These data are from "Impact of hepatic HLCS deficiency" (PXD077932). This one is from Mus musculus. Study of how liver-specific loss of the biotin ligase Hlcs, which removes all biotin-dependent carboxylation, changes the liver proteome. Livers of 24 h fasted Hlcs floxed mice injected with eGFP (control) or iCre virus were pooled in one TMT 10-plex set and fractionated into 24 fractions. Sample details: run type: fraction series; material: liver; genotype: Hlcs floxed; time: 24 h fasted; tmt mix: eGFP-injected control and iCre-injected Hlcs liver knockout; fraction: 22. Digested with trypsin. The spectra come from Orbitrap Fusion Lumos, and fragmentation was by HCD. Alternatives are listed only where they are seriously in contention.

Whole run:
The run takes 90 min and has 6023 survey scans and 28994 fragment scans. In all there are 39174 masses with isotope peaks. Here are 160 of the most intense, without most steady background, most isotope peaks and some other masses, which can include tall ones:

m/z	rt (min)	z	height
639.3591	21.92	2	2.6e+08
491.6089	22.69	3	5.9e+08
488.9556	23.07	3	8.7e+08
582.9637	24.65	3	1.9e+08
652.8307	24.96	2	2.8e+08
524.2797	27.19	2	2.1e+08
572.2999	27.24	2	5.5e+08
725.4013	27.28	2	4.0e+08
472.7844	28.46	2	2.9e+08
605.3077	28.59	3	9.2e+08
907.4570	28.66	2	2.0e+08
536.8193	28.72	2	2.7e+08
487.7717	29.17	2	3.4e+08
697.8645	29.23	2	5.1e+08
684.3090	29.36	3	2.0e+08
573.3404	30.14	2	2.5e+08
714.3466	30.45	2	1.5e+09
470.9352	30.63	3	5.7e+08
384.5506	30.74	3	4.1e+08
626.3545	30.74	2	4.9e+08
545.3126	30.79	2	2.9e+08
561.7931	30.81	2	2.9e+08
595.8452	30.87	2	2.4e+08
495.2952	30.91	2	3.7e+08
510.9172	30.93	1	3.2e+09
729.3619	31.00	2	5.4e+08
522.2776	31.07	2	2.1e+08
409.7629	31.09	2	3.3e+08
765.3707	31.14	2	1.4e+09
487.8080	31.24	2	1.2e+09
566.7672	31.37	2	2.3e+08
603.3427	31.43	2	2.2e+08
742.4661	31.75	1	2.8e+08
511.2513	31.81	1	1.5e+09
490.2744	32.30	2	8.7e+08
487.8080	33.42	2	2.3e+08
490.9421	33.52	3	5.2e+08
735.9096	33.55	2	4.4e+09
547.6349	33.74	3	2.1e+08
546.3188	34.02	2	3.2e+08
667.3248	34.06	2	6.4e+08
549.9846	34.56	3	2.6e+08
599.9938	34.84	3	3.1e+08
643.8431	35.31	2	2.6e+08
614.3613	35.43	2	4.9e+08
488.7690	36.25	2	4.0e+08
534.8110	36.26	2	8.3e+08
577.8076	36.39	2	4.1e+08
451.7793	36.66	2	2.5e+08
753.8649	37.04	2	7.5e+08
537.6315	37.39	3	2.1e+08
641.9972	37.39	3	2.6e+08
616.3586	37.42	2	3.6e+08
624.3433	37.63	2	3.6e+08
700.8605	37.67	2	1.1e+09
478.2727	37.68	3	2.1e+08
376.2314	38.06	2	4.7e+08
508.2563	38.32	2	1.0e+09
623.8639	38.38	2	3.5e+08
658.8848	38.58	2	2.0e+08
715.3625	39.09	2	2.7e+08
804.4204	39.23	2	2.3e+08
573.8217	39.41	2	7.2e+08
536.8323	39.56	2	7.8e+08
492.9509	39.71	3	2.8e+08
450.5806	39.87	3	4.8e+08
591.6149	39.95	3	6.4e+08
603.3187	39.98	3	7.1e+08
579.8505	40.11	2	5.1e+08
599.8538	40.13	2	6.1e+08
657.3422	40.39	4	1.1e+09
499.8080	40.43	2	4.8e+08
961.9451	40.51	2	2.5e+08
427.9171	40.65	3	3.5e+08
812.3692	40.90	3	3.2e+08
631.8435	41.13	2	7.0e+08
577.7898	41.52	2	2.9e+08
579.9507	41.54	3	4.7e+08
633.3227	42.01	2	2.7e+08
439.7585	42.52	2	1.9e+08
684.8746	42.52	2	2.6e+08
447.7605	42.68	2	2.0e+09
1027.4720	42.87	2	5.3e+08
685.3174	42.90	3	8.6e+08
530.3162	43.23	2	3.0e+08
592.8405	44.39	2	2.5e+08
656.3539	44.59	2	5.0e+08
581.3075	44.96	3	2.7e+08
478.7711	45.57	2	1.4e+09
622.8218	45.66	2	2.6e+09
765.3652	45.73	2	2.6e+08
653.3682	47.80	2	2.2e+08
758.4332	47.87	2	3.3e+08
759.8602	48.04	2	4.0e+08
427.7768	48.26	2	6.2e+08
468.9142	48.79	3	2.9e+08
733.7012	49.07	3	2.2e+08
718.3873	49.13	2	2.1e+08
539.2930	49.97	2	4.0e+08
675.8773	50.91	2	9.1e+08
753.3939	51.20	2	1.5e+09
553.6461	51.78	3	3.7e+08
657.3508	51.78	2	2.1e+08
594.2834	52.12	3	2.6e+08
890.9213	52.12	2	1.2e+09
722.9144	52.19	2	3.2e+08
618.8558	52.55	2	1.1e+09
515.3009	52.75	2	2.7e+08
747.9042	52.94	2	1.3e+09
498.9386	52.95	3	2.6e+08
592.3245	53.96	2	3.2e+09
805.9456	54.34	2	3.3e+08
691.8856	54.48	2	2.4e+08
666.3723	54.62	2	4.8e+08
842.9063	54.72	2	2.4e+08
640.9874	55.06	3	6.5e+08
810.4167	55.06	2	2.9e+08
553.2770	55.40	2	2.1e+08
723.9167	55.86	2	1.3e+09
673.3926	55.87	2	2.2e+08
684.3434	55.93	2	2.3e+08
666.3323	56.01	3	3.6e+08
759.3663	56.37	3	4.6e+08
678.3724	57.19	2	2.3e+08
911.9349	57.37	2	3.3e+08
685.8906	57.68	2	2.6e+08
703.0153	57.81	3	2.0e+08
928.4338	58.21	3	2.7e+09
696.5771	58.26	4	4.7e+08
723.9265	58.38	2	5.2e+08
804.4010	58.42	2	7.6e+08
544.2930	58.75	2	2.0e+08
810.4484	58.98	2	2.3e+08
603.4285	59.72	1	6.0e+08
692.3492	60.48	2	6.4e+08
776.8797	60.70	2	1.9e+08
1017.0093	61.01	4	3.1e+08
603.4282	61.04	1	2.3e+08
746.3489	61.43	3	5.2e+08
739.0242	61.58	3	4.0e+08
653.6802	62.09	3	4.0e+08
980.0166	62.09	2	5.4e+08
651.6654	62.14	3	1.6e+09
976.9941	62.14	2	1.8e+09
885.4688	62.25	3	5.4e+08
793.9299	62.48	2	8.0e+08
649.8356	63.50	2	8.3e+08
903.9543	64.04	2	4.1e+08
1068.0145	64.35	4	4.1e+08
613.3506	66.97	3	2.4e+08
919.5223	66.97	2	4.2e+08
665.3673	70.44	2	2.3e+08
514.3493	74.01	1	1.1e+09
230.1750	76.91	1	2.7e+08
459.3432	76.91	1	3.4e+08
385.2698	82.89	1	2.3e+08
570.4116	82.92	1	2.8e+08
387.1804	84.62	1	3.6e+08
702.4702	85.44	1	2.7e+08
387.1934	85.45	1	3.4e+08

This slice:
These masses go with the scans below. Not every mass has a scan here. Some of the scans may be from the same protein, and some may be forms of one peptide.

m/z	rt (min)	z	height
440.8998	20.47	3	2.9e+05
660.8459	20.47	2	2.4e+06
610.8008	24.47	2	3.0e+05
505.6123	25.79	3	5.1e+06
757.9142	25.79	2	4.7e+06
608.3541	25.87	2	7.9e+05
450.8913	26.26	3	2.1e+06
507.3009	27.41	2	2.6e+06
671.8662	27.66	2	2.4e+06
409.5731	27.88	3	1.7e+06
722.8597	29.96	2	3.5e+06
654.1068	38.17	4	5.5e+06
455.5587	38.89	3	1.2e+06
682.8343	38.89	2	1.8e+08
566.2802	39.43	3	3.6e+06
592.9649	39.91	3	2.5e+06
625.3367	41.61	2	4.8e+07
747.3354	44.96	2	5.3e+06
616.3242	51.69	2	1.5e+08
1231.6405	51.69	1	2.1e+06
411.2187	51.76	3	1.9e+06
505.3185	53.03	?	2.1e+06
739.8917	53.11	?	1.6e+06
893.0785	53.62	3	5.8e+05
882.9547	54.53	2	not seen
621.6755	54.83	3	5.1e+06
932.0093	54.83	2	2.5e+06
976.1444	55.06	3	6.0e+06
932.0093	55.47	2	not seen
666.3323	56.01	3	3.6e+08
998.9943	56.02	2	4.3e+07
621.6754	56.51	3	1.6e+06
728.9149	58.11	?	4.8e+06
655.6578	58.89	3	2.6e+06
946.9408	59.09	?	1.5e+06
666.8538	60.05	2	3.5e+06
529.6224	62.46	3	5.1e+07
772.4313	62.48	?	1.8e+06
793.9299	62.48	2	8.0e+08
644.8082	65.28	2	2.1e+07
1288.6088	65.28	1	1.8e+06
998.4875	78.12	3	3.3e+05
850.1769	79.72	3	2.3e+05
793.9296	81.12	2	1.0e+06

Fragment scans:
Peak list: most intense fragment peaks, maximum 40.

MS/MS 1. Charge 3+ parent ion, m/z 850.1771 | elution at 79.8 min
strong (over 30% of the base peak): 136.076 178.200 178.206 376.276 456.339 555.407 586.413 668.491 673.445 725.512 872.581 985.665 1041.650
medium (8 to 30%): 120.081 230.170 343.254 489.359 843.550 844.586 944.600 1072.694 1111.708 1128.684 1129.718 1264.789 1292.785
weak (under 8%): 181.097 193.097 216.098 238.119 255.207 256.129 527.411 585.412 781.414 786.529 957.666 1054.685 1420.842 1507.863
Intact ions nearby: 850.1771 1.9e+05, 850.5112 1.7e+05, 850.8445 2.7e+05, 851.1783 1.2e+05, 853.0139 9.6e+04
Possible peptides:
  (+229.16)-LIVIGFISGYQSPTGLSPIK(+229.16) | 0.99
Source protein: Prostaglandin reductase-3 (Ptgr3, Q8BGC4)
Fragment ions: 120.081 [immonium F], 136.076 [immonium Y], 216.098 [QS internal], 230.170 [whole tag], 238.119 [PTG-H2O internal], 256.129 [PTG internal], 343.254 [b1+], 376.276 [y1+], 456.339 [b2+], 489.359 [y2+], 527.411 [a3+], 555.407 [b3+], 586.413 [y3+], 668.491 [b4+], 673.445 [y4+], 725.512 [b5+], 786.529 [y5+], 843.550 [y6+], 844.586 [a6+], 872.581 [b6+], 944.600 [y7+], 957.666 [a7+], 985.665 [b7+], 1041.650 [y8+], 1054.685 [b8-H2O+], 1072.694 [b8+], 1111.708 [b9-H2O+], 1128.684 [y9+], 1129.718 [b9+], 1264.789 [a10+], 1292.785 [b10+], 1420.842 [b11+], 1507.863 [b12+]

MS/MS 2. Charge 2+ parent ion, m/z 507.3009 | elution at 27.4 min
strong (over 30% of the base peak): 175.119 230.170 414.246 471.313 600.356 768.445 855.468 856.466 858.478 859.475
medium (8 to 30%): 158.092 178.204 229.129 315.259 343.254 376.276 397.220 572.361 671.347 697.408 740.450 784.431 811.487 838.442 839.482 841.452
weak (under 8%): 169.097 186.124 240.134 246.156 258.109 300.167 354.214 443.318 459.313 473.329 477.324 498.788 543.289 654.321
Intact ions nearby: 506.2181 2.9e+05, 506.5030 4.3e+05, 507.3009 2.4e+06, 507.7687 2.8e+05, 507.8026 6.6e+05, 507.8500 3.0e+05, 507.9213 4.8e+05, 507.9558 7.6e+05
Possible peptides:
  (+229.16)-LQEPAAR | 0.99
Source protein: Acyl-Coenzyme A dehydrogenase family, member 12 (Acad12, D3Z7X0)
Fragment ions: 158.092 [y1-NH3+], 169.097 [PA internal], 175.119 [y1+], 229.129 [y2-NH3+], 230.170 [whole tag], 240.134 [PAA internal], 246.156 [y2+], 258.109 [QE internal], 300.167 [y3-NH3+], 315.259 [a1+], 343.254 [b1+], 397.220 [y4-NH3+], 414.246 [y4+], 443.318 [a2+], 471.313 [b2+], 498.788 [precursor-NH3++], 543.289 [y5+], 572.361 [a3+], 600.356 [b3+], 654.321 [y6-NH3+], 671.347 [y6+], 697.408 [b4+], 740.450 [a5+], 768.445 [b5+], 811.487 [a6+], 839.482 [b6+]

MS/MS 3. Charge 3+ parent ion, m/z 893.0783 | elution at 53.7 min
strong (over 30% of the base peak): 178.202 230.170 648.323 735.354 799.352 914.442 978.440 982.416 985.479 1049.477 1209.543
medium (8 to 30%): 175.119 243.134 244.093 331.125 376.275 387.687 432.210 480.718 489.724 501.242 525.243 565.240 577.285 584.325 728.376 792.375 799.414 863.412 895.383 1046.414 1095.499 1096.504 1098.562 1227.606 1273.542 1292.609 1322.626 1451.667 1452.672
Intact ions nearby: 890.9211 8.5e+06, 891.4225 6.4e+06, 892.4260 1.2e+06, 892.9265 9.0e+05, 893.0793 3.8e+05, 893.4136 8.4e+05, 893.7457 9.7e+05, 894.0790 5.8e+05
Possible peptides:
  (+229.16)-M(+15.99)AEASGADALELNLSC(+57.02)PHGM(+15.99)GER | 0.99
Source protein: Dihydropyrimidine dehydrogenase [NADP(+)] (Dpyd, Q8CHR6)
Fragment ions: 175.119 [y1+], 230.170 [whole tag], 244.093 [GAD internal], 331.125 [SGAD internal], 501.242 [y5-CH4SO+], 565.240 [y5+], 577.285 [b3+], 584.325 [b4-CH4SO+], 648.323 [b4+], 728.376 [b6-CH4SO+], 735.354 [b5+], 792.375 [b6+], 799.352 [y7+], 799.414 [b7-CH4SO+], 863.412 [b7+], 895.383 [y8-CH4SO+], 914.442 [b8-CH4SO+], 978.440 [b8+], 982.416 [y9-CH4SO+], 985.479 [b9-CH4SO+], 1046.414 [y9+], 1049.477 [b9+], 1095.499 [y10-CH4SO+], 1096.504 [y10-CH4SO+ M+1], 1098.562 [b10-CH4SO+], 1209.543 [y11-CH4SO+], 1227.606 [b11-CH4SO+], 1273.542 [y11+], 1322.626 [y12-CH4SO+], 1451.667 [y13-CH4SO+], 1452.672 [y13-CH4SO+ M+1]

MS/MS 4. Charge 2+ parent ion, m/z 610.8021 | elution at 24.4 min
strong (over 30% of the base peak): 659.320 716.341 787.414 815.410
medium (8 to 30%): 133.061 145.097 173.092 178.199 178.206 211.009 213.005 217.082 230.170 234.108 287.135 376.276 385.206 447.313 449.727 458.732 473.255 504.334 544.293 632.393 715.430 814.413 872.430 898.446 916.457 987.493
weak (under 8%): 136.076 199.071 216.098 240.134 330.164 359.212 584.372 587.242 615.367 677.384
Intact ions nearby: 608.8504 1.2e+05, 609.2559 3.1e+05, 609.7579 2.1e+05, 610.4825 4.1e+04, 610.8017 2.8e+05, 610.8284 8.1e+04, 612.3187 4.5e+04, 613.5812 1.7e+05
Possible peptides:
  (+229.16)-EGGADGVTATN | 0.99
Source protein: Dihydropyrimidine dehydrogenase [NADP(+)] (Dpyd, Q8CHR6)
Fragment ions: 133.061 [y1+], 145.097 [TA-CO internal], 173.092 [TA internal], 216.098 [y2-H2O+], 217.082 [y2-NH3+], 230.170 [whole tag], 234.108 [y2+], 287.135 [y3-H2O+], 359.212 [b1+], 473.255 [b3+], 544.293 [b4+], 659.320 [b5+], 716.341 [b6+], 787.414 [a7+], 815.410 [b7+], 898.446 [b8-H2O+], 916.457 [b8+], 987.493 [b9+]

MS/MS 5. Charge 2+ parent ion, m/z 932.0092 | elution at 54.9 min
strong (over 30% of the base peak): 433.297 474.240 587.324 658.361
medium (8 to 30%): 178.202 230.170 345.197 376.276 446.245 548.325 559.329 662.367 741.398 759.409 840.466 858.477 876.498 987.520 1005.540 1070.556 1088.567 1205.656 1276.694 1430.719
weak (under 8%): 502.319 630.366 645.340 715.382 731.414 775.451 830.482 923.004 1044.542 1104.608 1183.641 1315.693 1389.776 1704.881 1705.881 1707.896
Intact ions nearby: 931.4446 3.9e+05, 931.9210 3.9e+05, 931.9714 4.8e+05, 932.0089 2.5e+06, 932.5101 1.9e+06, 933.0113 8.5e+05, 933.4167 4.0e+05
Possible peptides:
  (+229.16)-DEIATVETINN(+0.98)GK(+229.16) | 0.99
Source protein: 4-trimethylaminobutyraldehyde dehydrogenase (Aldh9a1, Q9JLJ2)
Fragment ions: 230.170 [whole tag], 345.197 [b1+], 376.276 [y1+], 433.297 [y2+], 446.245 [a2+], 474.240 [b2+], 548.325 [y3+], 559.329 [a3+], 587.324 [b3+], 630.366 [a4+], 645.340 [y4-NH3+], 658.361 [b4+], 662.367 [y4+], 731.414 [a5+], 741.398 [b5-H2O+], 759.409 [b5+], 775.451 [y5+], 830.482 [a6+], 840.466 [b6-H2O+], 858.477 [b6+], 876.498 [y6+], 923.004 [precursor-H2O++], 987.520 [b7+], 1005.540 [y7+], 1070.556 [b8-H2O+], 1088.567 [b8+], 1104.608 [y8+], 1183.641 [b9-H2O+], 1205.656 [y9+], 1276.694 [y10+], 1315.693 [b10+], 1389.776 [y11+], 1430.719 [b11+]

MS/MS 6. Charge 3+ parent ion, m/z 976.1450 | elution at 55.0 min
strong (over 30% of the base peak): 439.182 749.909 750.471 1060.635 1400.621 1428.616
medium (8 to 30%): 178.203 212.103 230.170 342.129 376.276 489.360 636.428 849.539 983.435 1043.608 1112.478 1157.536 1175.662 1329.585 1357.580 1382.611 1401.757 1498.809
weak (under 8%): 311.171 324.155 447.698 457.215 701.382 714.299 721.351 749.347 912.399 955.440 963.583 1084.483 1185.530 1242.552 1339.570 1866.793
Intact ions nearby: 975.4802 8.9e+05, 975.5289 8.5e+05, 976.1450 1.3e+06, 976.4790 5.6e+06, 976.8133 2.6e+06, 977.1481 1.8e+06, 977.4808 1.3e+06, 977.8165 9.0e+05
Possible peptides:
  AGDGRPC(+57.02)PTAESASAPPEDPNVNFLK(+229.16) | 0.99
Source protein: Isoform 2 of Sequestosome-1 (Sqstm1, Q64337-2) (or a close relative)
Fragment ions: 212.103 [PN internal], 230.170 [whole tag], 311.171 [PNV internal], 324.155 [PPE internal], 342.129 [PED internal], 376.276 [y1+], 439.182 [PPED internal], 447.698 [b9-H2O++], 457.215 [b5+], 489.360 [y2+], 636.428 [y3+], 701.382 [y10++], 714.299 [b7+], 749.909 [y11++], 750.471 [y4+], 849.539 [y5+], 912.399 [b9+], 955.440 [a10+], 963.583 [y6+], 983.435 [b10+], 1043.608 [y7-NH3+], 1060.635 [y7+], 1084.483 [a11+], 1112.478 [b11+], 1175.662 [y8+], 1329.585 [a14+], 1339.570 [b14-H2O+], 1357.580 [b14+], 1400.621 [a15+], 1401.757 [y10+], 1428.616 [b15+], 1498.809 [y11+], 1866.793 [b19+]

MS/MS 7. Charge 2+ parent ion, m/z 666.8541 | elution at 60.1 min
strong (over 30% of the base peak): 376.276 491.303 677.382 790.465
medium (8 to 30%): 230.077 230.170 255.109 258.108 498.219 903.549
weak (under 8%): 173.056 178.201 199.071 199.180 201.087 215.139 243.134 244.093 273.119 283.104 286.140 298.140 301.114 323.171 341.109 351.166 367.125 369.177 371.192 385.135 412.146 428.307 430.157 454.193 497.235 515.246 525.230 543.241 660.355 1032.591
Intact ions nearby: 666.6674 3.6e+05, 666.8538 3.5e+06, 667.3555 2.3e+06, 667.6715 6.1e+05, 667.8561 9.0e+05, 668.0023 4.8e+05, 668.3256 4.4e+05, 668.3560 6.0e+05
Possible peptides:
  GDGAELIWDK(+229.16) | 0.99
Source protein: SUMO-activating enzyme subunit 2 (Uba2, Q9Z1F9)
Fragment ions: 173.056 [b2+], 201.087 [AE internal], 215.139 [EL-CO internal], 230.077 [b3+], 230.170 [whole tag], 243.134 [EL internal], 244.093 [DGA internal], 258.108 [GAE internal], 273.119 [a4+], 283.104 [b4-H2O+], 301.114 [b4+], 371.192 [GAEL internal], 376.276 [y1+], 412.146 [b5-H2O+], 430.157 [b5+], 491.303 [y2+], 515.246 [a6+], 525.230 [b6-H2O+], 543.241 [b6+], 660.355 [y3-NH3+], 677.382 [y3+], 790.465 [y4+], 903.549 [y5+], 1032.591 [y6+]

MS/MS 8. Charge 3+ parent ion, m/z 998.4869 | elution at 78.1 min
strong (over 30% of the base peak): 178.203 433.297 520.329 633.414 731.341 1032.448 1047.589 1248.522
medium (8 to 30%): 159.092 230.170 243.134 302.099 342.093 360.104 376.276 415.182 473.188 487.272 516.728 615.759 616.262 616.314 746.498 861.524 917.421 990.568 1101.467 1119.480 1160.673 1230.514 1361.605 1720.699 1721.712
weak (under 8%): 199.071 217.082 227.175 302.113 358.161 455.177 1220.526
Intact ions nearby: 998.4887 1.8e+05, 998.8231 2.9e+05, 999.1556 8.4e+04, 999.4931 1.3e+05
Possible peptides:
  (+229.16)-AADEDWDSELEDDLLGEDLLSGK(+229.16) | 0.99
Source protein: RNA-binding protein 33 (Rbm33, Q9CXK9)
Fragment ions: 159.092 [immonium W], 199.071 [SE-H2O internal], 217.082 [SE internal], 227.175 [LL internal], 230.170 [whole tag], 243.134 [EL internal], 302.099 [GED internal], 302.113 [DW internal], 342.093 [DED-H2O internal], 358.161 [LED internal], 360.104 [DED internal], 376.276 [y1+], 415.182 [LGED internal], 433.297 [y2+], 473.188 [LEDD internal], 487.272 [b3+], 520.329 [y3+], 616.314 [b4+], 633.414 [y4+], 731.341 [b5+], 746.498 [y5+], 861.524 [y6+], 917.421 [b6+], 990.568 [y7+], 1032.448 [b7+], 1047.589 [y8+], 1101.467 [b8-H2O+], 1119.480 [b8+], 1160.673 [y9+], 1220.526 [a9+], 1230.514 [b9-H2O+], 1248.522 [b9+], 1361.605 [b10+], 1720.699 [b13+], 1721.712 [b13+ M+1]

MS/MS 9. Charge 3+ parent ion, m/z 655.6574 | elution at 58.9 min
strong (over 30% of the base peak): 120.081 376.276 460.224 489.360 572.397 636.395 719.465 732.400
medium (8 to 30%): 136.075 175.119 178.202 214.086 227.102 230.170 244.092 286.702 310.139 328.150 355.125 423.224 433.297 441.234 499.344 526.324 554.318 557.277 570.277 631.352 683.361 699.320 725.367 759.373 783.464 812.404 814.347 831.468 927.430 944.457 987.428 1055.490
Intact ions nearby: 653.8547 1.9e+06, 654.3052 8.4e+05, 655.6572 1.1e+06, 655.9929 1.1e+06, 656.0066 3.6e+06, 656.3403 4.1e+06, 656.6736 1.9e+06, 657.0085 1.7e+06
Possible peptides:
  (+229.16)-DDPPAM(+15.99)DFVTSAANLR | 0.99
Source protein: SUMO-activating enzyme subunit 2 (Uba2, Q9Z1F9)
Fragment ions: 120.081 [immonium F], 175.119 [y1+], 230.170 [whole tag], 310.139 [DPP internal], 460.224 [b2+], 557.277 [b3+], 631.352 [y6+], 725.367 [b5+], 732.400 [y7+], 831.468 [y8+], 987.428 [b7+]

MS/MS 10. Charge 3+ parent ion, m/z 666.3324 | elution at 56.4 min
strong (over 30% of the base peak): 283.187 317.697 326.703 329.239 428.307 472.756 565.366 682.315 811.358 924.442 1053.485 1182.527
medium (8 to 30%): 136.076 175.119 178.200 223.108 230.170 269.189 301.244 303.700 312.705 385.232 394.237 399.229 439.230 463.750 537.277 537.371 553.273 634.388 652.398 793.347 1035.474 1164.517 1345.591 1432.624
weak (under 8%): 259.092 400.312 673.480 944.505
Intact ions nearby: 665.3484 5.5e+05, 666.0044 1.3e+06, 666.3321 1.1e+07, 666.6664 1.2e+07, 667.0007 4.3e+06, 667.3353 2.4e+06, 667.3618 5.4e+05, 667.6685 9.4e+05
Possible peptides:
  (+229.16)-VVHSYEELEENYTR | 0.99
Source protein: Pyruvate carboxylase, mitochondrial (Pc, Q05920)
Fragment ions: 136.076 [immonium Y], 175.119 [y1+], 230.170 [whole tag], 259.092 [EE internal], 283.187 [b3++], 301.244 [a1+], 317.697 [b4-H2O++], 326.703 [b4++], 329.239 [b1+], 399.229 [b5-H2O++], 400.312 [a2+], 428.307 [b2+], 439.230 [y3+], 463.750 [b6-H2O++], 472.756 [b6++], 537.277 [b7++], 537.371 [a3+], 553.273 [y4+], 565.366 [b3+], 634.388 [b4-H2O+], 652.398 [b4+], 682.315 [y5+], 793.347 [y6-H2O+], 811.358 [y6+], 924.442 [y7+], 944.505 [b6+], 1035.474 [y8-H2O+], 1053.485 [y8+], 1164.517 [y9-H2O+], 1182.527 [y9+], 1345.591 [y10+], 1432.624 [y11+]

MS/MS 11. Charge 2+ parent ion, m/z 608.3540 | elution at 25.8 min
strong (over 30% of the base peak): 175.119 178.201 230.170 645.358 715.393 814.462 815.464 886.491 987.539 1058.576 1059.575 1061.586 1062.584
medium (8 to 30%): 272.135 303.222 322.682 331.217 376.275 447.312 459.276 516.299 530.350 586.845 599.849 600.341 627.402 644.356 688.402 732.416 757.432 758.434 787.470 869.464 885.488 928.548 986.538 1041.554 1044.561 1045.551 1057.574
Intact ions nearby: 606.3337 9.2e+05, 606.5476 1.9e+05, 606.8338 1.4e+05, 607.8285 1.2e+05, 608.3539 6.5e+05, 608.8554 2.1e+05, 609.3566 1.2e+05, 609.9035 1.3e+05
Possible peptides:
  (+229.16)-TQGQAVLNR | 0.99
Source protein: Aminopeptidase B (Rnpep, Q8VCT3)
Fragment ions: 175.119 [y1+], 230.170 [whole tag], 272.135 [y2-NH3+], 303.222 [a1+], 331.217 [b1+], 459.276 [b2+], 516.299 [b3+], 644.356 [b4+], 715.393 [b5+], 757.432 [y7+], 814.462 [b6+], 885.488 [y8+]

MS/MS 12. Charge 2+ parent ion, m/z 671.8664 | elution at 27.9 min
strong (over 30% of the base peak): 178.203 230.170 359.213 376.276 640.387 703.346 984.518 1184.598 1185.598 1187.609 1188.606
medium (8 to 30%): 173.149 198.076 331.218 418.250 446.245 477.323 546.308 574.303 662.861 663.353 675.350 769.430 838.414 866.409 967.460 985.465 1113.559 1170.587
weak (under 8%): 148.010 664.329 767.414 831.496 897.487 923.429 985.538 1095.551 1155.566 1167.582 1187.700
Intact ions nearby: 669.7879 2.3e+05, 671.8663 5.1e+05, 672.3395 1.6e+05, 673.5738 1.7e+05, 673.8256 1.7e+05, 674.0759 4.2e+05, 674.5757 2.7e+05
Possible peptides:
  (+229.16)-ESQEYTK(+229.16) | 0.99
Source protein: Phosphorylated adapter RNA export protein (Phax, Q9JJT9)
Fragment ions: 230.170 [whole tag], 331.218 [a1+], 359.213 [b1+], 376.276 [y1+], 418.250 [a2+], 446.245 [b2+], 477.323 [y2+], 546.308 [a3+], 574.303 [b3+], 640.387 [y3+], 662.861 [precursor-H2O++], 663.353 [precursor-NH3++], 675.350 [a4+], 703.346 [b4+], 769.430 [y4+], 838.414 [a5+], 866.409 [b5+], 897.487 [y5+], 967.460 [b6+], 984.518 [y6+]

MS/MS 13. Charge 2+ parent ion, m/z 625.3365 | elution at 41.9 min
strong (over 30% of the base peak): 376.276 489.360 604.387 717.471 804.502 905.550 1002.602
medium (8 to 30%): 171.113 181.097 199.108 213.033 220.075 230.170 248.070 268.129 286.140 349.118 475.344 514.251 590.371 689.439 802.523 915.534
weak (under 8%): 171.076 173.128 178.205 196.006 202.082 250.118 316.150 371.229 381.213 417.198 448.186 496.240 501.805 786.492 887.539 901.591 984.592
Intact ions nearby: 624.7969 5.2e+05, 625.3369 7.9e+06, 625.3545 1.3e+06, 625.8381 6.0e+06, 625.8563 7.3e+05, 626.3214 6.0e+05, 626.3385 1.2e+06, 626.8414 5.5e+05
Possible peptides:
  SC(+57.02)PTSLDIK(+229.16) | 0.99
Source protein: Dihydropyrimidine dehydrogenase [NADP(+)] (Dpyd, Q8CHR6)
Fragment ions: 171.113 [PT-CO internal], 181.097 [PT-H2O internal], 199.108 [PT internal], 220.075 [a2+], 230.170 [whole tag], 248.070 [b2+], 268.129 [PTS-H2O internal], 286.140 [PTS internal], 316.150 [SLD internal], 376.276 [y1+], 417.198 [TSLD internal], 489.360 [y2+], 501.805 [y7++], 514.251 [PTSLD internal], 604.387 [y3+], 717.471 [y4+], 786.492 [y5-H2O+], 804.502 [y5+], 887.539 [y6-H2O+], 905.550 [y6+], 984.592 [y7-H2O+], 1002.602 [y7+]

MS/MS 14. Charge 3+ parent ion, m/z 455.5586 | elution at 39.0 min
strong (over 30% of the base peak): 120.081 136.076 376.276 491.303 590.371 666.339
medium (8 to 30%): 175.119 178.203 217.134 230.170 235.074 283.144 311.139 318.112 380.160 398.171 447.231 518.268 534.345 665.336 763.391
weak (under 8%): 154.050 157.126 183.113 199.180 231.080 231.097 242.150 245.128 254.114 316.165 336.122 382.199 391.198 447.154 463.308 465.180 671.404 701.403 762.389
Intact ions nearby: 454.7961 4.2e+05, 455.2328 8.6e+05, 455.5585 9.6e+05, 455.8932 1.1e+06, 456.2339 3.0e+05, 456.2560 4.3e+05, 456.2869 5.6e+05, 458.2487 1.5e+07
Possible peptides:
  YFSM(+15.99)TEVDK(+229.16) | 0.99
Source protein: Arginase-1 (Arg1, Q61176)
Fragment ions: 120.081 [immonium F], 136.076 [immonium Y], 230.170 [whole tag], 231.097 [TE internal], 235.074 [SM(+15.99) internal], 283.144 [a2+], 311.139 [b2+], 318.112 [SM(+15.99)T-H2O internal], 336.122 [SM(+15.99)T internal], 376.276 [y1+], 380.160 [b3-H2O+], 398.171 [b3+], 491.303 [y2+], 590.371 [y3+], 701.403 [y4-H2O+]

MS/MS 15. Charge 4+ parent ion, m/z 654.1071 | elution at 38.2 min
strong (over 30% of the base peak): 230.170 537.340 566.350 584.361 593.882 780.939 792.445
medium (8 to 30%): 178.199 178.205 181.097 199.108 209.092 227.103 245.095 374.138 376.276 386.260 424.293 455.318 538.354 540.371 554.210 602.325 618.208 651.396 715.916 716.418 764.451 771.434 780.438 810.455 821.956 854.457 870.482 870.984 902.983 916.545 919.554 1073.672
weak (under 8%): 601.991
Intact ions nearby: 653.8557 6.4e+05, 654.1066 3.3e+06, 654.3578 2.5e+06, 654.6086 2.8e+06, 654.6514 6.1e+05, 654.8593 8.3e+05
Possible peptides:
  EPK(+229.16)PEPM(+15.99)EEDLPENK(+229.16)K(+229.16) | 0.95
Source protein: Stress-induced-phosphoprotein 1 (Stip1, Q60864)
Fragment ions: 199.108 [a2+], 209.092 [b2-H2O+], 227.103 [b2+], 230.170 [whole tag], 245.095 [PM(+15.99) internal], 374.138 [EPM(+15.99) internal], 376.276 [y1+], 424.293 [y3++], 455.318 [PK(+229.16) internal], 537.340 [y5++], 566.350 [b3-H2O+], 584.361 [b3+], 593.882 [y6++], 601.991 [y11+++], 602.325 [y11+++ M+1], 618.208 [PM(+15.99)EED internal], 651.396 [y7++], 715.916 [y8++], 716.418 [y8++ M+1], 771.434 [y9-H2O++], 780.438 [y9++], 780.939 [y9++ M+1], 792.445 [b5-H2O+], 810.455 [b5+], 1073.672 [y5+]

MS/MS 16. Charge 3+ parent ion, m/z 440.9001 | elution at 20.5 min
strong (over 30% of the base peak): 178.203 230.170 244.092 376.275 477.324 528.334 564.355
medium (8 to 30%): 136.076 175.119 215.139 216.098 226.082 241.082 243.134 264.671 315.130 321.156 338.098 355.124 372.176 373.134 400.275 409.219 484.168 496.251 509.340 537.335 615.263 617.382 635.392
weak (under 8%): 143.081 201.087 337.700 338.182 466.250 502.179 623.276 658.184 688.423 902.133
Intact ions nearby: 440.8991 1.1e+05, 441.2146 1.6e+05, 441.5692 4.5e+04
Possible peptides:
  LEENEAASTK(+229.16) | 0.99
Source protein: SUMO-activating enzyme subunit 2 (Uba2, Q9Z1F9)
Fragment ions: 215.139 [a2+], 230.170 [whole tag], 243.134 [b2+], 315.130 [NEA internal], 355.124 [EEN-H2O internal], 372.176 [b3+], 373.134 [EEN internal], 376.275 [y1+], 477.324 [y2+], 502.179 [EENE internal], 564.355 [y3+], 615.263 [b5+], 617.382 [y4-H2O+], 635.392 [y4+], 688.423 [y5-H2O+]

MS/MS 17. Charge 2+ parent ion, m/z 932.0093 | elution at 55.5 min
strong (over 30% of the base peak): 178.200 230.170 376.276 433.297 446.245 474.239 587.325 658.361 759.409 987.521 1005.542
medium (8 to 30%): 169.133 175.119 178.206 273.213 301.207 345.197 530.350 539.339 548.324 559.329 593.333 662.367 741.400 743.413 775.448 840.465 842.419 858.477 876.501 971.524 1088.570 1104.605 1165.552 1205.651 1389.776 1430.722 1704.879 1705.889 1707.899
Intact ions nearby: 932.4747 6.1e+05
The same precursor as scan 5. The peaks in common include scan 5's y3+, y4+, y5+, y6+, y7+, y8+, y9+ and y11+.
Possible peptides:
  (+229.16)-DEIATVETINN(+0.98)GK(+229.16) | 0.99
Source protein: 4-trimethylaminobutyraldehyde dehydrogenase (Aldh9a1, Q9JLJ2)
Fragment ions: 230.170 [whole tag], 345.197 [b1+], 376.276 [y1+], 433.297 [y2+], 446.245 [a2+], 474.239 [b2+], 548.324 [y3+], 559.329 [a3+], 587.325 [b3+], 658.361 [b4+], 662.367 [y4+], 741.400 [b5-H2O+], 759.409 [b5+], 775.448 [y5+], 840.465 [b6-H2O+], 858.477 [b6+], 876.501 [y6+], 987.521 [b7+], 1005.542 [y7+], 1088.570 [b8+], 1104.605 [y8+], 1205.651 [y9+], 1389.776 [y11+], 1430.722 [b11+]

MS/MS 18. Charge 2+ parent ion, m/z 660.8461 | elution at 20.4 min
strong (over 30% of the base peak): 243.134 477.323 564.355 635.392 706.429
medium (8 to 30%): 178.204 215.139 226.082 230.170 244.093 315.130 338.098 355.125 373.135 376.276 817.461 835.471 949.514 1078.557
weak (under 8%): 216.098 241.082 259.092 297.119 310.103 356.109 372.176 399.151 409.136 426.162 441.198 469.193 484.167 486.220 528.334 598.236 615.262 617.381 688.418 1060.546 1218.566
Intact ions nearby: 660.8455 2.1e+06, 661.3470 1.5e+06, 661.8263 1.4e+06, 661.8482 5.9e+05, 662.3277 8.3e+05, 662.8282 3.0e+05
Same neutral mass as scan 16, at another charge and at about the same time. Shared peaks include that scan's b2+, b3+, b5+, y1+, y2+, y3+ and y4+.
Possible peptides:
  LEENEAASTK(+229.16) | 0.99
Source protein: SUMO-activating enzyme subunit 2 (Uba2, Q9Z1F9)
Fragment ions: 215.139 [a2+], 216.098 [EN-CO internal], 226.082 [EN-H2O internal], 230.170 [whole tag], 241.082 [EE-H2O internal], 243.134 [b2+], 244.093 [EN internal], 259.092 [EE internal], 297.119 [NEA-H2O internal], 315.130 [NEA internal], 355.125 [EEN-H2O internal], 372.176 [b3+], 373.135 [EEN internal], 376.276 [y1+], 469.193 [b4-NH3+], 477.323 [y2+], 486.220 [b4+], 564.355 [y3+], 598.236 [b5-NH3+], 615.262 [b5+], 617.381 [y4-H2O+], 635.392 [y4+], 688.418 [y5-H2O+], 706.429 [y5+], 817.461 [y6-H2O+], 835.471 [y6+], 949.514 [y7+], 1060.546 [y8-H2O+], 1078.557 [y8+]

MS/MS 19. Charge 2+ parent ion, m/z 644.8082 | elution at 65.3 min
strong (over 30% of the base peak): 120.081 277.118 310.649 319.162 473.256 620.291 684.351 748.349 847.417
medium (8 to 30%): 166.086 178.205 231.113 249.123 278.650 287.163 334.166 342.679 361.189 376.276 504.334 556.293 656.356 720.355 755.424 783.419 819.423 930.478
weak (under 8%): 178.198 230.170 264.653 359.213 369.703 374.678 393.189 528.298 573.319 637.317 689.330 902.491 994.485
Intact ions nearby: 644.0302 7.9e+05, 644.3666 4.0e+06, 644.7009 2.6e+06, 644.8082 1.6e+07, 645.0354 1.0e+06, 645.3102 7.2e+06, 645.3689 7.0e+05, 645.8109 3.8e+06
Possible peptides:
  (+229.16)-ENM(+15.99)QVFEF | 0.99
Source protein: Estradiol 17 beta-dehydrogenase 5 (Akr1c6, P70694) (or a close relative)
Fragment ions: 120.081 [immonium F], 166.086 [y1+], 230.170 [whole tag], 277.118 [y2-H2O+], 359.213 [b1+], 473.256 [b2+], 556.293 [b3-CH4SO+], 620.291 [b3+], 684.351 [b4-CH4SO+], 720.355 [a4+], 748.349 [b4+], 783.419 [b5-CH4SO+], 819.423 [a5+], 847.417 [b5+], 994.485 [b6+]

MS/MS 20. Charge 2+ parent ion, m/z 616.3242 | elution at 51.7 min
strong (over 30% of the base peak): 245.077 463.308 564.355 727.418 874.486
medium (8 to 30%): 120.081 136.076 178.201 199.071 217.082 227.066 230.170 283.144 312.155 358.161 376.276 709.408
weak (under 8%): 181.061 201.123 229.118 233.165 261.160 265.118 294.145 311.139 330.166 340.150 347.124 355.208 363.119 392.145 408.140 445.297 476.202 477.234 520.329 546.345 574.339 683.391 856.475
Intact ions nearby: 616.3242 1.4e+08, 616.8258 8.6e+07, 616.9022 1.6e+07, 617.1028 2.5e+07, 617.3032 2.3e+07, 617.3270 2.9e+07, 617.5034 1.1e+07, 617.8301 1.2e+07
Possible peptides:
  EDIFYTSK(+229.16) | 0.99
Source protein: Estradiol 17 beta-dehydrogenase 5 (Akr1c6, P70694) (or a close relative)
Fragment ions: 120.081 [immonium F], 136.076 [immonium Y], 201.123 [DI-CO internal], 217.082 [a2+], 227.066 [b2-H2O+], 229.118 [DI internal], 230.170 [whole tag], 233.165 [IF-CO internal], 245.077 [b2+], 261.160 [IF internal], 265.118 [YT internal], 283.144 [FY-CO internal], 311.139 [FY internal], 330.166 [a3+], 340.150 [b3-H2O+], 355.208 [y4-H2O++], 358.161 [b3+], 376.276 [y1+], 445.297 [y2-H2O+], 463.308 [y2+], 546.345 [y3-H2O+], 564.355 [y3+], 709.408 [y4-H2O+], 727.418 [y4+], 856.475 [y5-H2O+], 874.486 [y5+]

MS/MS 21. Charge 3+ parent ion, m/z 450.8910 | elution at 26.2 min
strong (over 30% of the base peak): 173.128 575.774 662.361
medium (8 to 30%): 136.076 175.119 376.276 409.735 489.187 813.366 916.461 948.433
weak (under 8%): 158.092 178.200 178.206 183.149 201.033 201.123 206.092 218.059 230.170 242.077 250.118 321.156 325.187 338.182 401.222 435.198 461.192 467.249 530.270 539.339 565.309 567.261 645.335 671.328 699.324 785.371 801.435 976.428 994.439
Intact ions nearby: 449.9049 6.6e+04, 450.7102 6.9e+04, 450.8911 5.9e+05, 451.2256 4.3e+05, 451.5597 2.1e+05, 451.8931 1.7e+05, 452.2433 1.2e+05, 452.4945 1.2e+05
Possible peptides:
  SIGC(+57.02)DRPINYR | 0.99
Source protein: Prostaglandin reductase-3 (Ptgr3, Q8BGC4)
Fragment ions: 136.076 [immonium Y], 158.092 [y1-NH3+], 173.128 [a2+], 175.119 [y1+], 201.123 [b2+], 218.059 [GC(+57.02) internal], 321.156 [y2-NH3+], 325.187 [PIN internal], 338.182 [y2+], 401.222 [y6-NH3++], 409.735 [y6++], 435.198 [y3-NH3+], 467.249 [y7++], 489.187 [GC(+57.02)DR internal], 565.309 [y4+], 567.261 [y9-NH3++], 575.774 [y9++], 645.335 [y5-NH3+], 662.361 [y5+], 801.435 [y6-NH3+], 916.461 [y7-NH3+]

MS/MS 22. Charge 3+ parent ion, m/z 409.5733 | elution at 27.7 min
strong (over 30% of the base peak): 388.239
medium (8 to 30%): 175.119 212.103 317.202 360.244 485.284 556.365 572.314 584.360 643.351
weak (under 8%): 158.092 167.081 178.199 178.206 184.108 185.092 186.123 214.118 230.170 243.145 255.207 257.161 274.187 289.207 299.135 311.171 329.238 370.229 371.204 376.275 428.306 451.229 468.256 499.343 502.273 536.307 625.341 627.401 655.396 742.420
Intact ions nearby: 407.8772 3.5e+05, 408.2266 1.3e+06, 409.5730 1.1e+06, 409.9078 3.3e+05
Possible peptides:
  (+229.16)-SAPVASPNVR | 0.99
Source protein: Pyruvate carboxylase, mitochondrial (Pc, Q05920)
Fragment ions: 158.092 [y1-NH3+], 167.081 [SP-H2O internal], 175.119 [y1+], 184.108 [PN-CO internal], 185.092 [SP internal], 186.123 [NV-CO internal], 212.103 [PN internal], 214.118 [NV internal], 230.170 [whole tag], 243.145 [y4++], 257.161 [y2-NH3+], 274.187 [y2+], 289.207 [a1+], 299.135 [SPN internal], 311.171 [PNV internal], 317.202 [b1+], 360.244 [a2+], 370.229 [b2-H2O+], 371.204 [y3-NH3+], 388.239 [b2+], 468.256 [y4-NH3+], 556.365 [a4+], 572.314 [y5+], 584.360 [b4+], 625.341 [y6-H2O+], 627.401 [a5+], 643.351 [y6+], 655.396 [b5+]

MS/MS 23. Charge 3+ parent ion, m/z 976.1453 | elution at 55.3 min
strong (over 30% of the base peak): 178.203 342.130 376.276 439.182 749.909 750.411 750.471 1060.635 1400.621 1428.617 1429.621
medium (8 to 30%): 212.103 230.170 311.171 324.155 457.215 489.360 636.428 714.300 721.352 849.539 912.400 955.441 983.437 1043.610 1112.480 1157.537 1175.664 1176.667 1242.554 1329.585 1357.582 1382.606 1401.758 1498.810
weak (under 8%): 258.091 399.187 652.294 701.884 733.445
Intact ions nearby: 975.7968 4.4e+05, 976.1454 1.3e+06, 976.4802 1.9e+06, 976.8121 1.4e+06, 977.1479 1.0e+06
The same precursor as scan 6 and at about the same time. Shared peaks include scan 6's y3+, y4+, y5+, y7+, y8+, y10+, y11+ and y11++.
Possible peptides:
  AGDGRPC(+57.02)PTAESASAPPEDPNVNFLK(+229.16) | 0.99
Source protein: Isoform 2 of Sequestosome-1 (Sqstm1, Q64337-2) (or a close relative)
Fragment ions: 212.103 [PN internal], 230.170 [whole tag], 258.091 [PC(+57.02) internal], 311.171 [PNV internal], 324.155 [PPE internal], 342.130 [PED internal], 376.276 [y1+], 399.187 [PTAE internal], 439.182 [PPED internal], 457.215 [b5+], 489.360 [y2+], 636.428 [y3+], 652.294 [PEDPNV internal], 714.300 [b7+], 733.445 [y4-NH3+], 749.909 [y11++], 750.411 [y11++ M+1], 750.471 [y4+], 849.539 [y5+], 912.400 [b9+], 955.441 [a10+], 983.437 [b10+], 1043.610 [y7-NH3+], 1060.635 [y7+], 1112.480 [b11+], 1175.664 [y8+], 1176.667 [y8+ M+1], 1329.585 [a14+], 1357.582 [b14+], 1400.621 [a15+], 1401.758 [y10+], 1428.617 [b15+], 1429.621 [b15+ M+1], 1498.810 [y11+]

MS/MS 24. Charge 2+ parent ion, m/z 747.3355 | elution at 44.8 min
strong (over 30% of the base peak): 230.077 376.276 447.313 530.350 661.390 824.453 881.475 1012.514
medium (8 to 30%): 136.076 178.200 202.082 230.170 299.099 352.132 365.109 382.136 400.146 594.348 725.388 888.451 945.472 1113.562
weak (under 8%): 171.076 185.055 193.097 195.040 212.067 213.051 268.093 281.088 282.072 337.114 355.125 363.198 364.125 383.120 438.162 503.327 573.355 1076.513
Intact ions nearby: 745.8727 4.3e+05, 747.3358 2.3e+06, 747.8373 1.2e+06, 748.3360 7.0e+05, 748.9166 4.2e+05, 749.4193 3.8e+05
Possible peptides:
  DNSTMGYMM(+15.99)AK(+229.16) | 0.98
Source protein: Heat shock protein HSP 90-beta (Hsp90ab1, P11499)
Fragment ions: 136.076 [immonium Y], 202.082 [a2+], 212.067 [b2-H2O+], 213.051 [b2-NH3+], 230.077 [b2+], 230.170 [whole tag], 299.099 [b3-H2O+], 352.132 [MGY internal], 376.276 [y1+], 400.146 [b4-H2O+], 447.313 [y2+], 530.350 [y3-CH4SO+], 594.348 [y3+], 661.390 [y4-CH4SO+], 725.388 [y4+], 824.453 [y5-CH4SO+], 881.475 [y6-CH4SO+], 888.451 [y5+], 945.472 [y6+], 1012.514 [y7-CH4SO+], 1076.513 [y7+], 1113.562 [y8-CH4SO+]

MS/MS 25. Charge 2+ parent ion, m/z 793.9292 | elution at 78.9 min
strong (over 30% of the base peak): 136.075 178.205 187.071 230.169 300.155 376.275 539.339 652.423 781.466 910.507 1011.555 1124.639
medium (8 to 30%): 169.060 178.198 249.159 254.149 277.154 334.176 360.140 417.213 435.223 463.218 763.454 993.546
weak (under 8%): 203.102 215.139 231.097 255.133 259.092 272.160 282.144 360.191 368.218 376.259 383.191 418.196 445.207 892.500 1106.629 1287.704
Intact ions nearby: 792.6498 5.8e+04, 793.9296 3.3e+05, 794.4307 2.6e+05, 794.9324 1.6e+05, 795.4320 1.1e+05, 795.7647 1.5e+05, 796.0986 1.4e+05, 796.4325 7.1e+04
Possible peptides:
  EGLYITEEIYK(+229.16) | 0.99
Source protein: Arginase-1 (Arg1, Q61176)
Fragment ions: 136.075 [immonium Y], 169.060 [b2-H2O+], 187.071 [b2+], 203.102 [TE-CO internal], 215.139 [IT internal], 230.169 [whole tag], 231.097 [TE internal], 249.159 [LY-CO internal], 259.092 [EE internal], 272.160 [a3+], 277.154 [LY internal], 282.144 [b3-H2O+], 300.155 [b3+], 334.176 [GLY internal], 360.140 [TEE internal], 376.275 [y1+], 435.223 [a4+], 445.207 [b4-H2O+], 463.218 [b4+], 539.339 [y2+], 652.423 [y3+], 763.454 [y4-H2O+], 781.466 [y4+], 892.500 [y5-H2O+], 910.507 [y5+], 993.546 [y6-H2O+], 1011.555 [y6+], 1106.629 [y7-H2O+], 1124.639 [y7+], 1287.704 [y8+]

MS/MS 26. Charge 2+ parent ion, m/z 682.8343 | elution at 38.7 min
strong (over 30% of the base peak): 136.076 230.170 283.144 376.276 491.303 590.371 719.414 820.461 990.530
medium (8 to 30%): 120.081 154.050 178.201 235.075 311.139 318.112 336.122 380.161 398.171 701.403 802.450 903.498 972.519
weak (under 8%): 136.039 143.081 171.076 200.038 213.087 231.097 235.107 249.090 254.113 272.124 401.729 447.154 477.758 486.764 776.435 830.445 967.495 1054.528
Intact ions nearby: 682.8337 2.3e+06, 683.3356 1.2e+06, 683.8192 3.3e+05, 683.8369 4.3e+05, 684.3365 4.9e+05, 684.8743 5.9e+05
Same neutral mass as scan 14, in a different charge state and at about the same time. Recurring here: that scan's b2+, b3+, y1+, y2+ and y3+.
Possible peptides:
  YFSM(+15.99)TEVDK(+229.16) | 0.99
Source protein: Arginase-1 (Arg1, Q61176)
Fragment ions: 120.081 [immonium F], 136.076 [immonium Y], 213.087 [TE-H2O internal], 230.170 [whole tag], 231.097 [TE internal], 235.075 [SM(+15.99) internal], 235.107 [FS internal], 249.090 [M(+15.99)T internal], 283.144 [a2+], 311.139 [b2+], 318.112 [SM(+15.99)T-H2O internal], 336.122 [SM(+15.99)T internal], 376.276 [y1+], 380.161 [b3-H2O+], 398.171 [b3+], 401.729 [y5-H2O++], 491.303 [y2+], 590.371 [y3+], 701.403 [y4-H2O+], 719.414 [y4+], 802.450 [y5-H2O+], 820.461 [y5+], 903.498 [y6-CH4SO+], 967.495 [y6+], 990.530 [y7-CH4SO+], 1054.528 [y7+]

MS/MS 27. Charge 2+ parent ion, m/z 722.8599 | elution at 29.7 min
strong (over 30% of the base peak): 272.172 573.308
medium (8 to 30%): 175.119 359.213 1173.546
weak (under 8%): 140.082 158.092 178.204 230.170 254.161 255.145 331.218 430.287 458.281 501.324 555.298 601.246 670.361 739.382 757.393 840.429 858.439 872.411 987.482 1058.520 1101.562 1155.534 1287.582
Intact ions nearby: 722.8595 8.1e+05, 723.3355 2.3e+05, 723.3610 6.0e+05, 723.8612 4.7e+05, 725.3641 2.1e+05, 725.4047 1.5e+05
Possible peptides:
  (+229.16)-EVDPSTEADPR | 0.99
Source protein: Isoform 2 of Sequestosome-1 (Sqstm1, Q64337-2)
Fragment ions: 158.092 [y1-NH3+], 175.119 [y1+], 230.170 [whole tag], 254.161 [y2-H2O+], 255.145 [y2-NH3+], 272.172 [y2+], 331.218 [a1+], 359.213 [b1+], 430.287 [a2+], 458.281 [b2+], 555.298 [b3-H2O+], 573.308 [b3+], 601.246 [PSTEAD internal], 670.361 [b4+], 739.382 [b5-H2O+], 757.393 [b5+], 840.429 [b6-H2O+], 858.439 [b6+], 872.411 [y8+], 987.482 [b7+], 1058.520 [b8+], 1155.534 [b9-H2O+], 1173.546 [b9+]

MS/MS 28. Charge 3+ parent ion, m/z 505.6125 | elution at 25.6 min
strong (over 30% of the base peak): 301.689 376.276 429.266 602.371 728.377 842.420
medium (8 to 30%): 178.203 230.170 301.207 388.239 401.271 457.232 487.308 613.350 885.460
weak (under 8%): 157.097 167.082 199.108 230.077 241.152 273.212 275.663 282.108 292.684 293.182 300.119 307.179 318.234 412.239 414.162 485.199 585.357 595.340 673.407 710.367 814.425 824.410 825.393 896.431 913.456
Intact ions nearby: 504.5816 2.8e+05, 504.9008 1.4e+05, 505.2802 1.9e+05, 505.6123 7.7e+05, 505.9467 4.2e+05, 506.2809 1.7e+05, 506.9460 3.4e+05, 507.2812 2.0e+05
Possible peptides:
  (+229.16)-AQPSDNAPEK(+229.16) | 0.99
Source protein: Myc box-dependent-interacting protein 1 (Bin1, O08539)
Fragment ions: 230.077 [DN internal], 230.170 [whole tag], 273.212 [a1+], 282.108 [PSD-H2O internal], 292.684 [y3-H2O++], 300.119 [PSD internal], 301.207 [b1+], 301.689 [y3++], 376.276 [y1+], 401.271 [a2+], 412.239 [b2-NH3+], 414.162 [PSDN internal], 429.266 [b2+], 485.199 [PSDNA internal], 487.308 [y2-H2O+], 585.357 [a4+], 595.340 [b4-H2O+], 602.371 [y3+], 613.350 [b4+], 673.407 [y4+], 710.367 [b5-H2O+], 728.377 [b5+], 814.425 [a6+], 824.410 [b6-H2O+], 825.393 [b6-NH3+], 842.420 [b6+], 885.460 [a7+], 896.431 [b7-NH3+], 913.456 [b7+]

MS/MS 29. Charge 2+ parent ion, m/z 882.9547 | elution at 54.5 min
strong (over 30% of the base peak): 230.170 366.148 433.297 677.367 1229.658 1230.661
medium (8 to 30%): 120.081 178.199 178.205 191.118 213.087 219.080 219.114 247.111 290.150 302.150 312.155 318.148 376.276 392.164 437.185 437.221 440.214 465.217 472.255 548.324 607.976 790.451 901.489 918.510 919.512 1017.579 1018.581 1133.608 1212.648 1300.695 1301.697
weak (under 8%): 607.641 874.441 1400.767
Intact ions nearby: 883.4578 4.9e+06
Possible peptides:
  FAM(+15.99)VAPDVQIEDGK(+229.16) | 0.99
Source protein: SUMO-activating enzyme subunit 2 (Uba2, Q9Z1F9)
Fragment ions: 120.081 [immonium F], 191.118 [a2+], 213.087 [PD internal], 219.080 [AM(+15.99) internal], 219.114 [b2+], 230.170 [whole tag], 247.111 [M(+15.99)V internal], 302.150 [b3-CH4SO+], 312.155 [PDV internal], 318.148 [AM(+15.99)V internal], 366.148 [b3+], 376.276 [y1+], 433.297 [y2+], 437.221 [a4+], 440.214 [PDVQ internal], 465.217 [b4+], 472.255 [b5-CH4SO+], 548.324 [y3+], 677.367 [y4+], 790.451 [y5+], 874.441 [precursor-NH3++], 901.489 [y6-NH3+], 918.510 [y6+], 919.512 [y6+ M+1], 1017.579 [y7+], 1229.658 [y9+], 1300.695 [y10+]

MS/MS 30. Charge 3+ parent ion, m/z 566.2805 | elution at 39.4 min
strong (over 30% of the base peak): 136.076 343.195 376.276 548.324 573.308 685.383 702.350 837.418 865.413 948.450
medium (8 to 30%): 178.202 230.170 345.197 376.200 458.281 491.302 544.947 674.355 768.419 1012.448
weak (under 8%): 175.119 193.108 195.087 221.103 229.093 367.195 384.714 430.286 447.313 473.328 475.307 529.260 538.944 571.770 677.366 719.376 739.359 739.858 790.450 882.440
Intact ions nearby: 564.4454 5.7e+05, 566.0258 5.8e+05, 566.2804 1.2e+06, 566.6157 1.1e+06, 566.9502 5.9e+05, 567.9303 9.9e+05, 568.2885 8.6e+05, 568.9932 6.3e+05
Possible peptides:
  (+229.16)-DLDEYM(+15.99)HGDK(+229.16) | 0.99
Source protein: Phosphorylated adapter RNA export protein (Phax, Q9JJT9)
Fragment ions: 136.076 [immonium Y], 195.087 [HG internal], 230.170 [whole tag], 343.195 [y4++], 345.197 [b1+], 376.276 [y1+], 430.286 [a2+], 458.281 [b2+], 491.302 [y2+], 544.947 [precursor-CH4SO+++], 548.324 [y3+], 573.308 [b3+], 674.355 [a4+], 685.383 [y4+], 702.350 [b4+], 768.419 [y5-CH4SO+], 837.418 [a5+], 865.413 [b5+], 948.450 [b6-CH4SO+], 1012.448 [b6+]

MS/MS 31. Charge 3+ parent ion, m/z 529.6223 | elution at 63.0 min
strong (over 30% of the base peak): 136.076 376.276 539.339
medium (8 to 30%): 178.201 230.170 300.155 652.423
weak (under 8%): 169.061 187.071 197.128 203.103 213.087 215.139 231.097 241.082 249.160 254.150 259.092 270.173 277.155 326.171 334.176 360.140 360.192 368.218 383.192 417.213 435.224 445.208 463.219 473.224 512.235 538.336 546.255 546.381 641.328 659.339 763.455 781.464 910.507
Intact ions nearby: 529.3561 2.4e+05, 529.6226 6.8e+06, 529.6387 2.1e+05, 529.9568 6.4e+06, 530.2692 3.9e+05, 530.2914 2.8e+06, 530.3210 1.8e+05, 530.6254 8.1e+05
The same neutral mass as scan 25, at another charge, but 16 min earlier. Recurring here: that scan's b2+, b3+, b4+, y1+, y2+, y3+, y4+ and y5+.
Possible peptides:
  EGLYITEEIYK(+229.16) | 0.99
Source protein: Arginase-1 (Arg1, Q61176)
Fragment ions: 136.076 [immonium Y], 169.061 [b2-H2O+], 187.071 [b2+], 197.128 [IT-H2O internal], 203.103 [TE-CO internal], 213.087 [TE-H2O internal], 215.139 [IT internal], 230.170 [whole tag], 231.097 [TE internal], 241.082 [EE-H2O internal], 249.160 [LY-CO internal], 259.092 [EE internal], 270.173 [y2++], 277.155 [LY internal], 300.155 [b3+], 334.176 [GLY internal], 360.140 [TEE internal], 376.276 [y1+], 435.224 [a4+], 445.208 [b4-H2O+], 463.219 [b4+], 473.224 [ITEE internal], 539.339 [y2+], 652.423 [y3+], 659.339 [b6-H2O+], 763.455 [y4-H2O+], 781.464 [y4+], 910.507 [y5+]

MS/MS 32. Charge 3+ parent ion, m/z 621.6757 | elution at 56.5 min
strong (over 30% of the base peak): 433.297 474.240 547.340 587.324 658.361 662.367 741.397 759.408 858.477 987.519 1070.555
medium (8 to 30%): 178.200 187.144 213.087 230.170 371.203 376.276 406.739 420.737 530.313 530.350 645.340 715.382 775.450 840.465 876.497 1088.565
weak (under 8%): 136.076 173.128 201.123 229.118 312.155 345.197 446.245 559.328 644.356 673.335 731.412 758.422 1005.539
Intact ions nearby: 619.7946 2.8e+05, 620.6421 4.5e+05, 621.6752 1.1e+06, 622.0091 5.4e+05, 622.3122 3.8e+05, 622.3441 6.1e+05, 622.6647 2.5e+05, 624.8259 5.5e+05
Same neutral mass as scan 17, at another charge. A modification may sit on another residue here, which would move the fragments between the two sites. Recurring here: that scan's b7+, b8+, y1+, y2+, y4+, y5+, y6+ and y7+.
Possible peptides:
  (+229.16)-DEIATVETIN(+0.98)NGK(+229.16) | 0.90
  (+229.16)-DEIATVETINN(+0.98)GK(+229.16) | 0.10
Positional isomers that this scan does not fully resolve.
Source protein: 4-trimethylaminobutyraldehyde dehydrogenase (Aldh9a1, Q9JLJ2)
Fragment ions for the leading candidate: 173.128 [TV-CO internal], 201.123 [TV internal], 229.118 [VE internal], 230.170 [whole tag], 345.197 [b1+], 376.276 [y1+], 433.297 [y2+], 446.245 [a2+], 474.240 [b2+], 530.313 [y3-NH3+], 547.340 [y3+], 559.328 [a3+], 587.324 [b3+], 644.356 [y4-H2O+], 645.340 [y4-NH3+], 658.361 [b4+], 662.367 [y4+], 731.412 [a5+], 741.397 [b5-H2O+], 758.422 [y5-NH3+], 759.408 [b5+], 775.450 [y5+], 840.465 [b6-H2O+], 858.477 [b6+], 876.497 [y6+], 987.519 [b7+], 1005.539 [y7+], 1070.555 [b8-H2O+], 1088.565 [b8+]

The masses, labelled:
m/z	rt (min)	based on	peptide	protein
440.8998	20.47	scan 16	LEENEAASTK(+229.16)	Uba2
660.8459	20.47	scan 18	LEENEAASTK(+229.16)	Uba2
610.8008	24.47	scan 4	(+229.16)-EGGADGVTATN	Dpyd
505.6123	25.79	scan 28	(+229.16)-AQPSDNAPEK(+229.16)	Bin1
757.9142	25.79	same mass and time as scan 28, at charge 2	(+229.16)-AQPSDNAPEK(+229.16)	Bin1
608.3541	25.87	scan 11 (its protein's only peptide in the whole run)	(+229.16)-TQGQAVLNR	Rnpep (rests on one peptide)
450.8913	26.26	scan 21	SIGC(+57.02)DRPINYR	Ptgr3
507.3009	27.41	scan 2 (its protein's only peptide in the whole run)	(+229.16)-LQEPAAR	Acad12 (rests on one peptide)
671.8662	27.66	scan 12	(+229.16)-ESQEYTK(+229.16)	Phax
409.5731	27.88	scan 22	(+229.16)-SAPVASPNVR	Pc
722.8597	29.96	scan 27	(+229.16)-EVDPSTEADPR	Sqstm1
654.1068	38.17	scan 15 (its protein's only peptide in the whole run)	EPK(+229.16)PEPM(+15.99)EEDLPENK(+229.16)K(+229.16)	Stip1 (rests on one peptide)
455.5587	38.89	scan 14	YFSM(+15.99)TEVDK(+229.16)	Arg1
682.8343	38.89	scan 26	YFSM(+15.99)TEVDK(+229.16)	Arg1
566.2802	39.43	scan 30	(+229.16)-DLDEYM(+15.99)HGDK(+229.16)	Phax
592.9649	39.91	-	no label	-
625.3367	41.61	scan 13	SC(+57.02)PTSLDIK(+229.16)	Dpyd
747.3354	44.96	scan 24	DNSTMGYMM(+15.99)AK(+229.16)	Hsp90ab1
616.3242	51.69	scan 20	EDIFYTSK(+229.16)	Akr1c6 (or a close relative)
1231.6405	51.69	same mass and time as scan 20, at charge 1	EDIFYTSK(+229.16)	Akr1c6 (or a close relative)
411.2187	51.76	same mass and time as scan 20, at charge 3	EDIFYTSK(+229.16)	Akr1c6 (or a close relative)
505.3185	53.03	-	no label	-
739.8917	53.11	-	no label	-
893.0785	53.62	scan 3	(+229.16)-M(+15.99)AEASGADALELNLSC(+57.02)PHGM(+15.99)GER	Dpyd
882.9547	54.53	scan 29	FAM(+15.99)VAPDVQIEDGK(+229.16)	Uba2
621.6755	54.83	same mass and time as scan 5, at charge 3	(+229.16)-DEIATVETINN(+0.98)GK(+229.16)	Aldh9a1
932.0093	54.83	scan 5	(+229.16)-DEIATVETINN(+0.98)GK(+229.16)	Aldh9a1
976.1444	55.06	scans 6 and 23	AGDGRPC(+57.02)PTAESASAPPEDPNVNFLK(+229.16)	Sqstm1 (or a close relative)
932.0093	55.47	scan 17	(+229.16)-DEIATVETINN(+0.98)GK(+229.16)	Aldh9a1
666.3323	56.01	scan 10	(+229.16)-VVHSYEELEENYTR	Pc
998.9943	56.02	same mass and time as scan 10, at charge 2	(+229.16)-VVHSYEELEENYTR	Pc
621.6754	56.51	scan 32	(+229.16)-DEIATVETIN(+0.98)NGK(+229.16) (site uncertain)	Aldh9a1
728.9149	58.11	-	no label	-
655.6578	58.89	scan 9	(+229.16)-DDPPAM(+15.99)DFVTSAANLR	Uba2
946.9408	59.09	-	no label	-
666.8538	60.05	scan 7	GDGAELIWDK(+229.16)	Uba2
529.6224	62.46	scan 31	EGLYITEEIYK(+229.16)	Arg1
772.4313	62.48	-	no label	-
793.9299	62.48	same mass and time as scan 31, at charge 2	EGLYITEEIYK(+229.16)	Arg1
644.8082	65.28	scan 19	(+229.16)-ENM(+15.99)QVFEF	Akr1c6 (or a close relative)
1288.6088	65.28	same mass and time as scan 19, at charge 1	(+229.16)-ENM(+15.99)QVFEF	Akr1c6 (or a close relative)
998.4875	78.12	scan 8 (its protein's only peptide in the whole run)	(+229.16)-AADEDWDSELEDDLLGEDLLSGK(+229.16)	Rbm33 (rests on one peptide)
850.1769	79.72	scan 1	(+229.16)-LIVIGFISGYQSPTGLSPIK(+229.16)	Ptgr3
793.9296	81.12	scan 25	EGLYITEEIYK(+229.16)	Arg1

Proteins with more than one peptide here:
- Scans 1 and 21: 2 peptides of Prostaglandin reductase-3 (Ptgr3, Q8BGC4). These scans cover residues 215-225 and 266-285 of its 377 residues.
- Scans 3, 4 and 13: 3 peptides of Dihydropyrimidine dehydrogenase [NADP(+)] (Dpyd, Q8CHR6). These scans cover residues 90-98, 656-678 and 726-736 of its 1025 residues.
- Scans 6, 23 and 27: 2 peptides of Isoform 2 of Sequestosome-1 (Sqstm1, Q64337-2). These scans cover residues 213-238 and 347-357 of its 404 residues. 1 of the peptides could also come from a close relative.
- Scans 7, 9, 16, 18 and 29: 4 peptides of SUMO-activating enzyme subunit 2 (Uba2, Q9Z1F9). These scans cover residues 335-360, 471-484 and 612-621 of its 638 residues.
- Scans 10 and 22: 2 peptides of Pyruvate carboxylase, mitochondrial (Pc, Q05920). These scans cover residues 21-30 and 206-219 of its 1178 residues.
- Scans 12 and 30: 2 peptides of Phosphorylated adapter RNA export protein (Phax, Q9JJT9). These scans cover residues 154-160 and 165-174 of its 385 residues.
- Scans 14, 25, 26 and 31: 2 peptides of Arginase-1 (Arg1, Q61176). These scans cover residues 197-205 and 256-266 of its 323 residues.
- Scans 19 and 20: 2 peptides of Estradiol 17 beta-dehydrogenase 5 (Akr1c6, P70694). These scans cover residues 77-84 and 279-286 of its 323 residues. Each could also come from a close relative.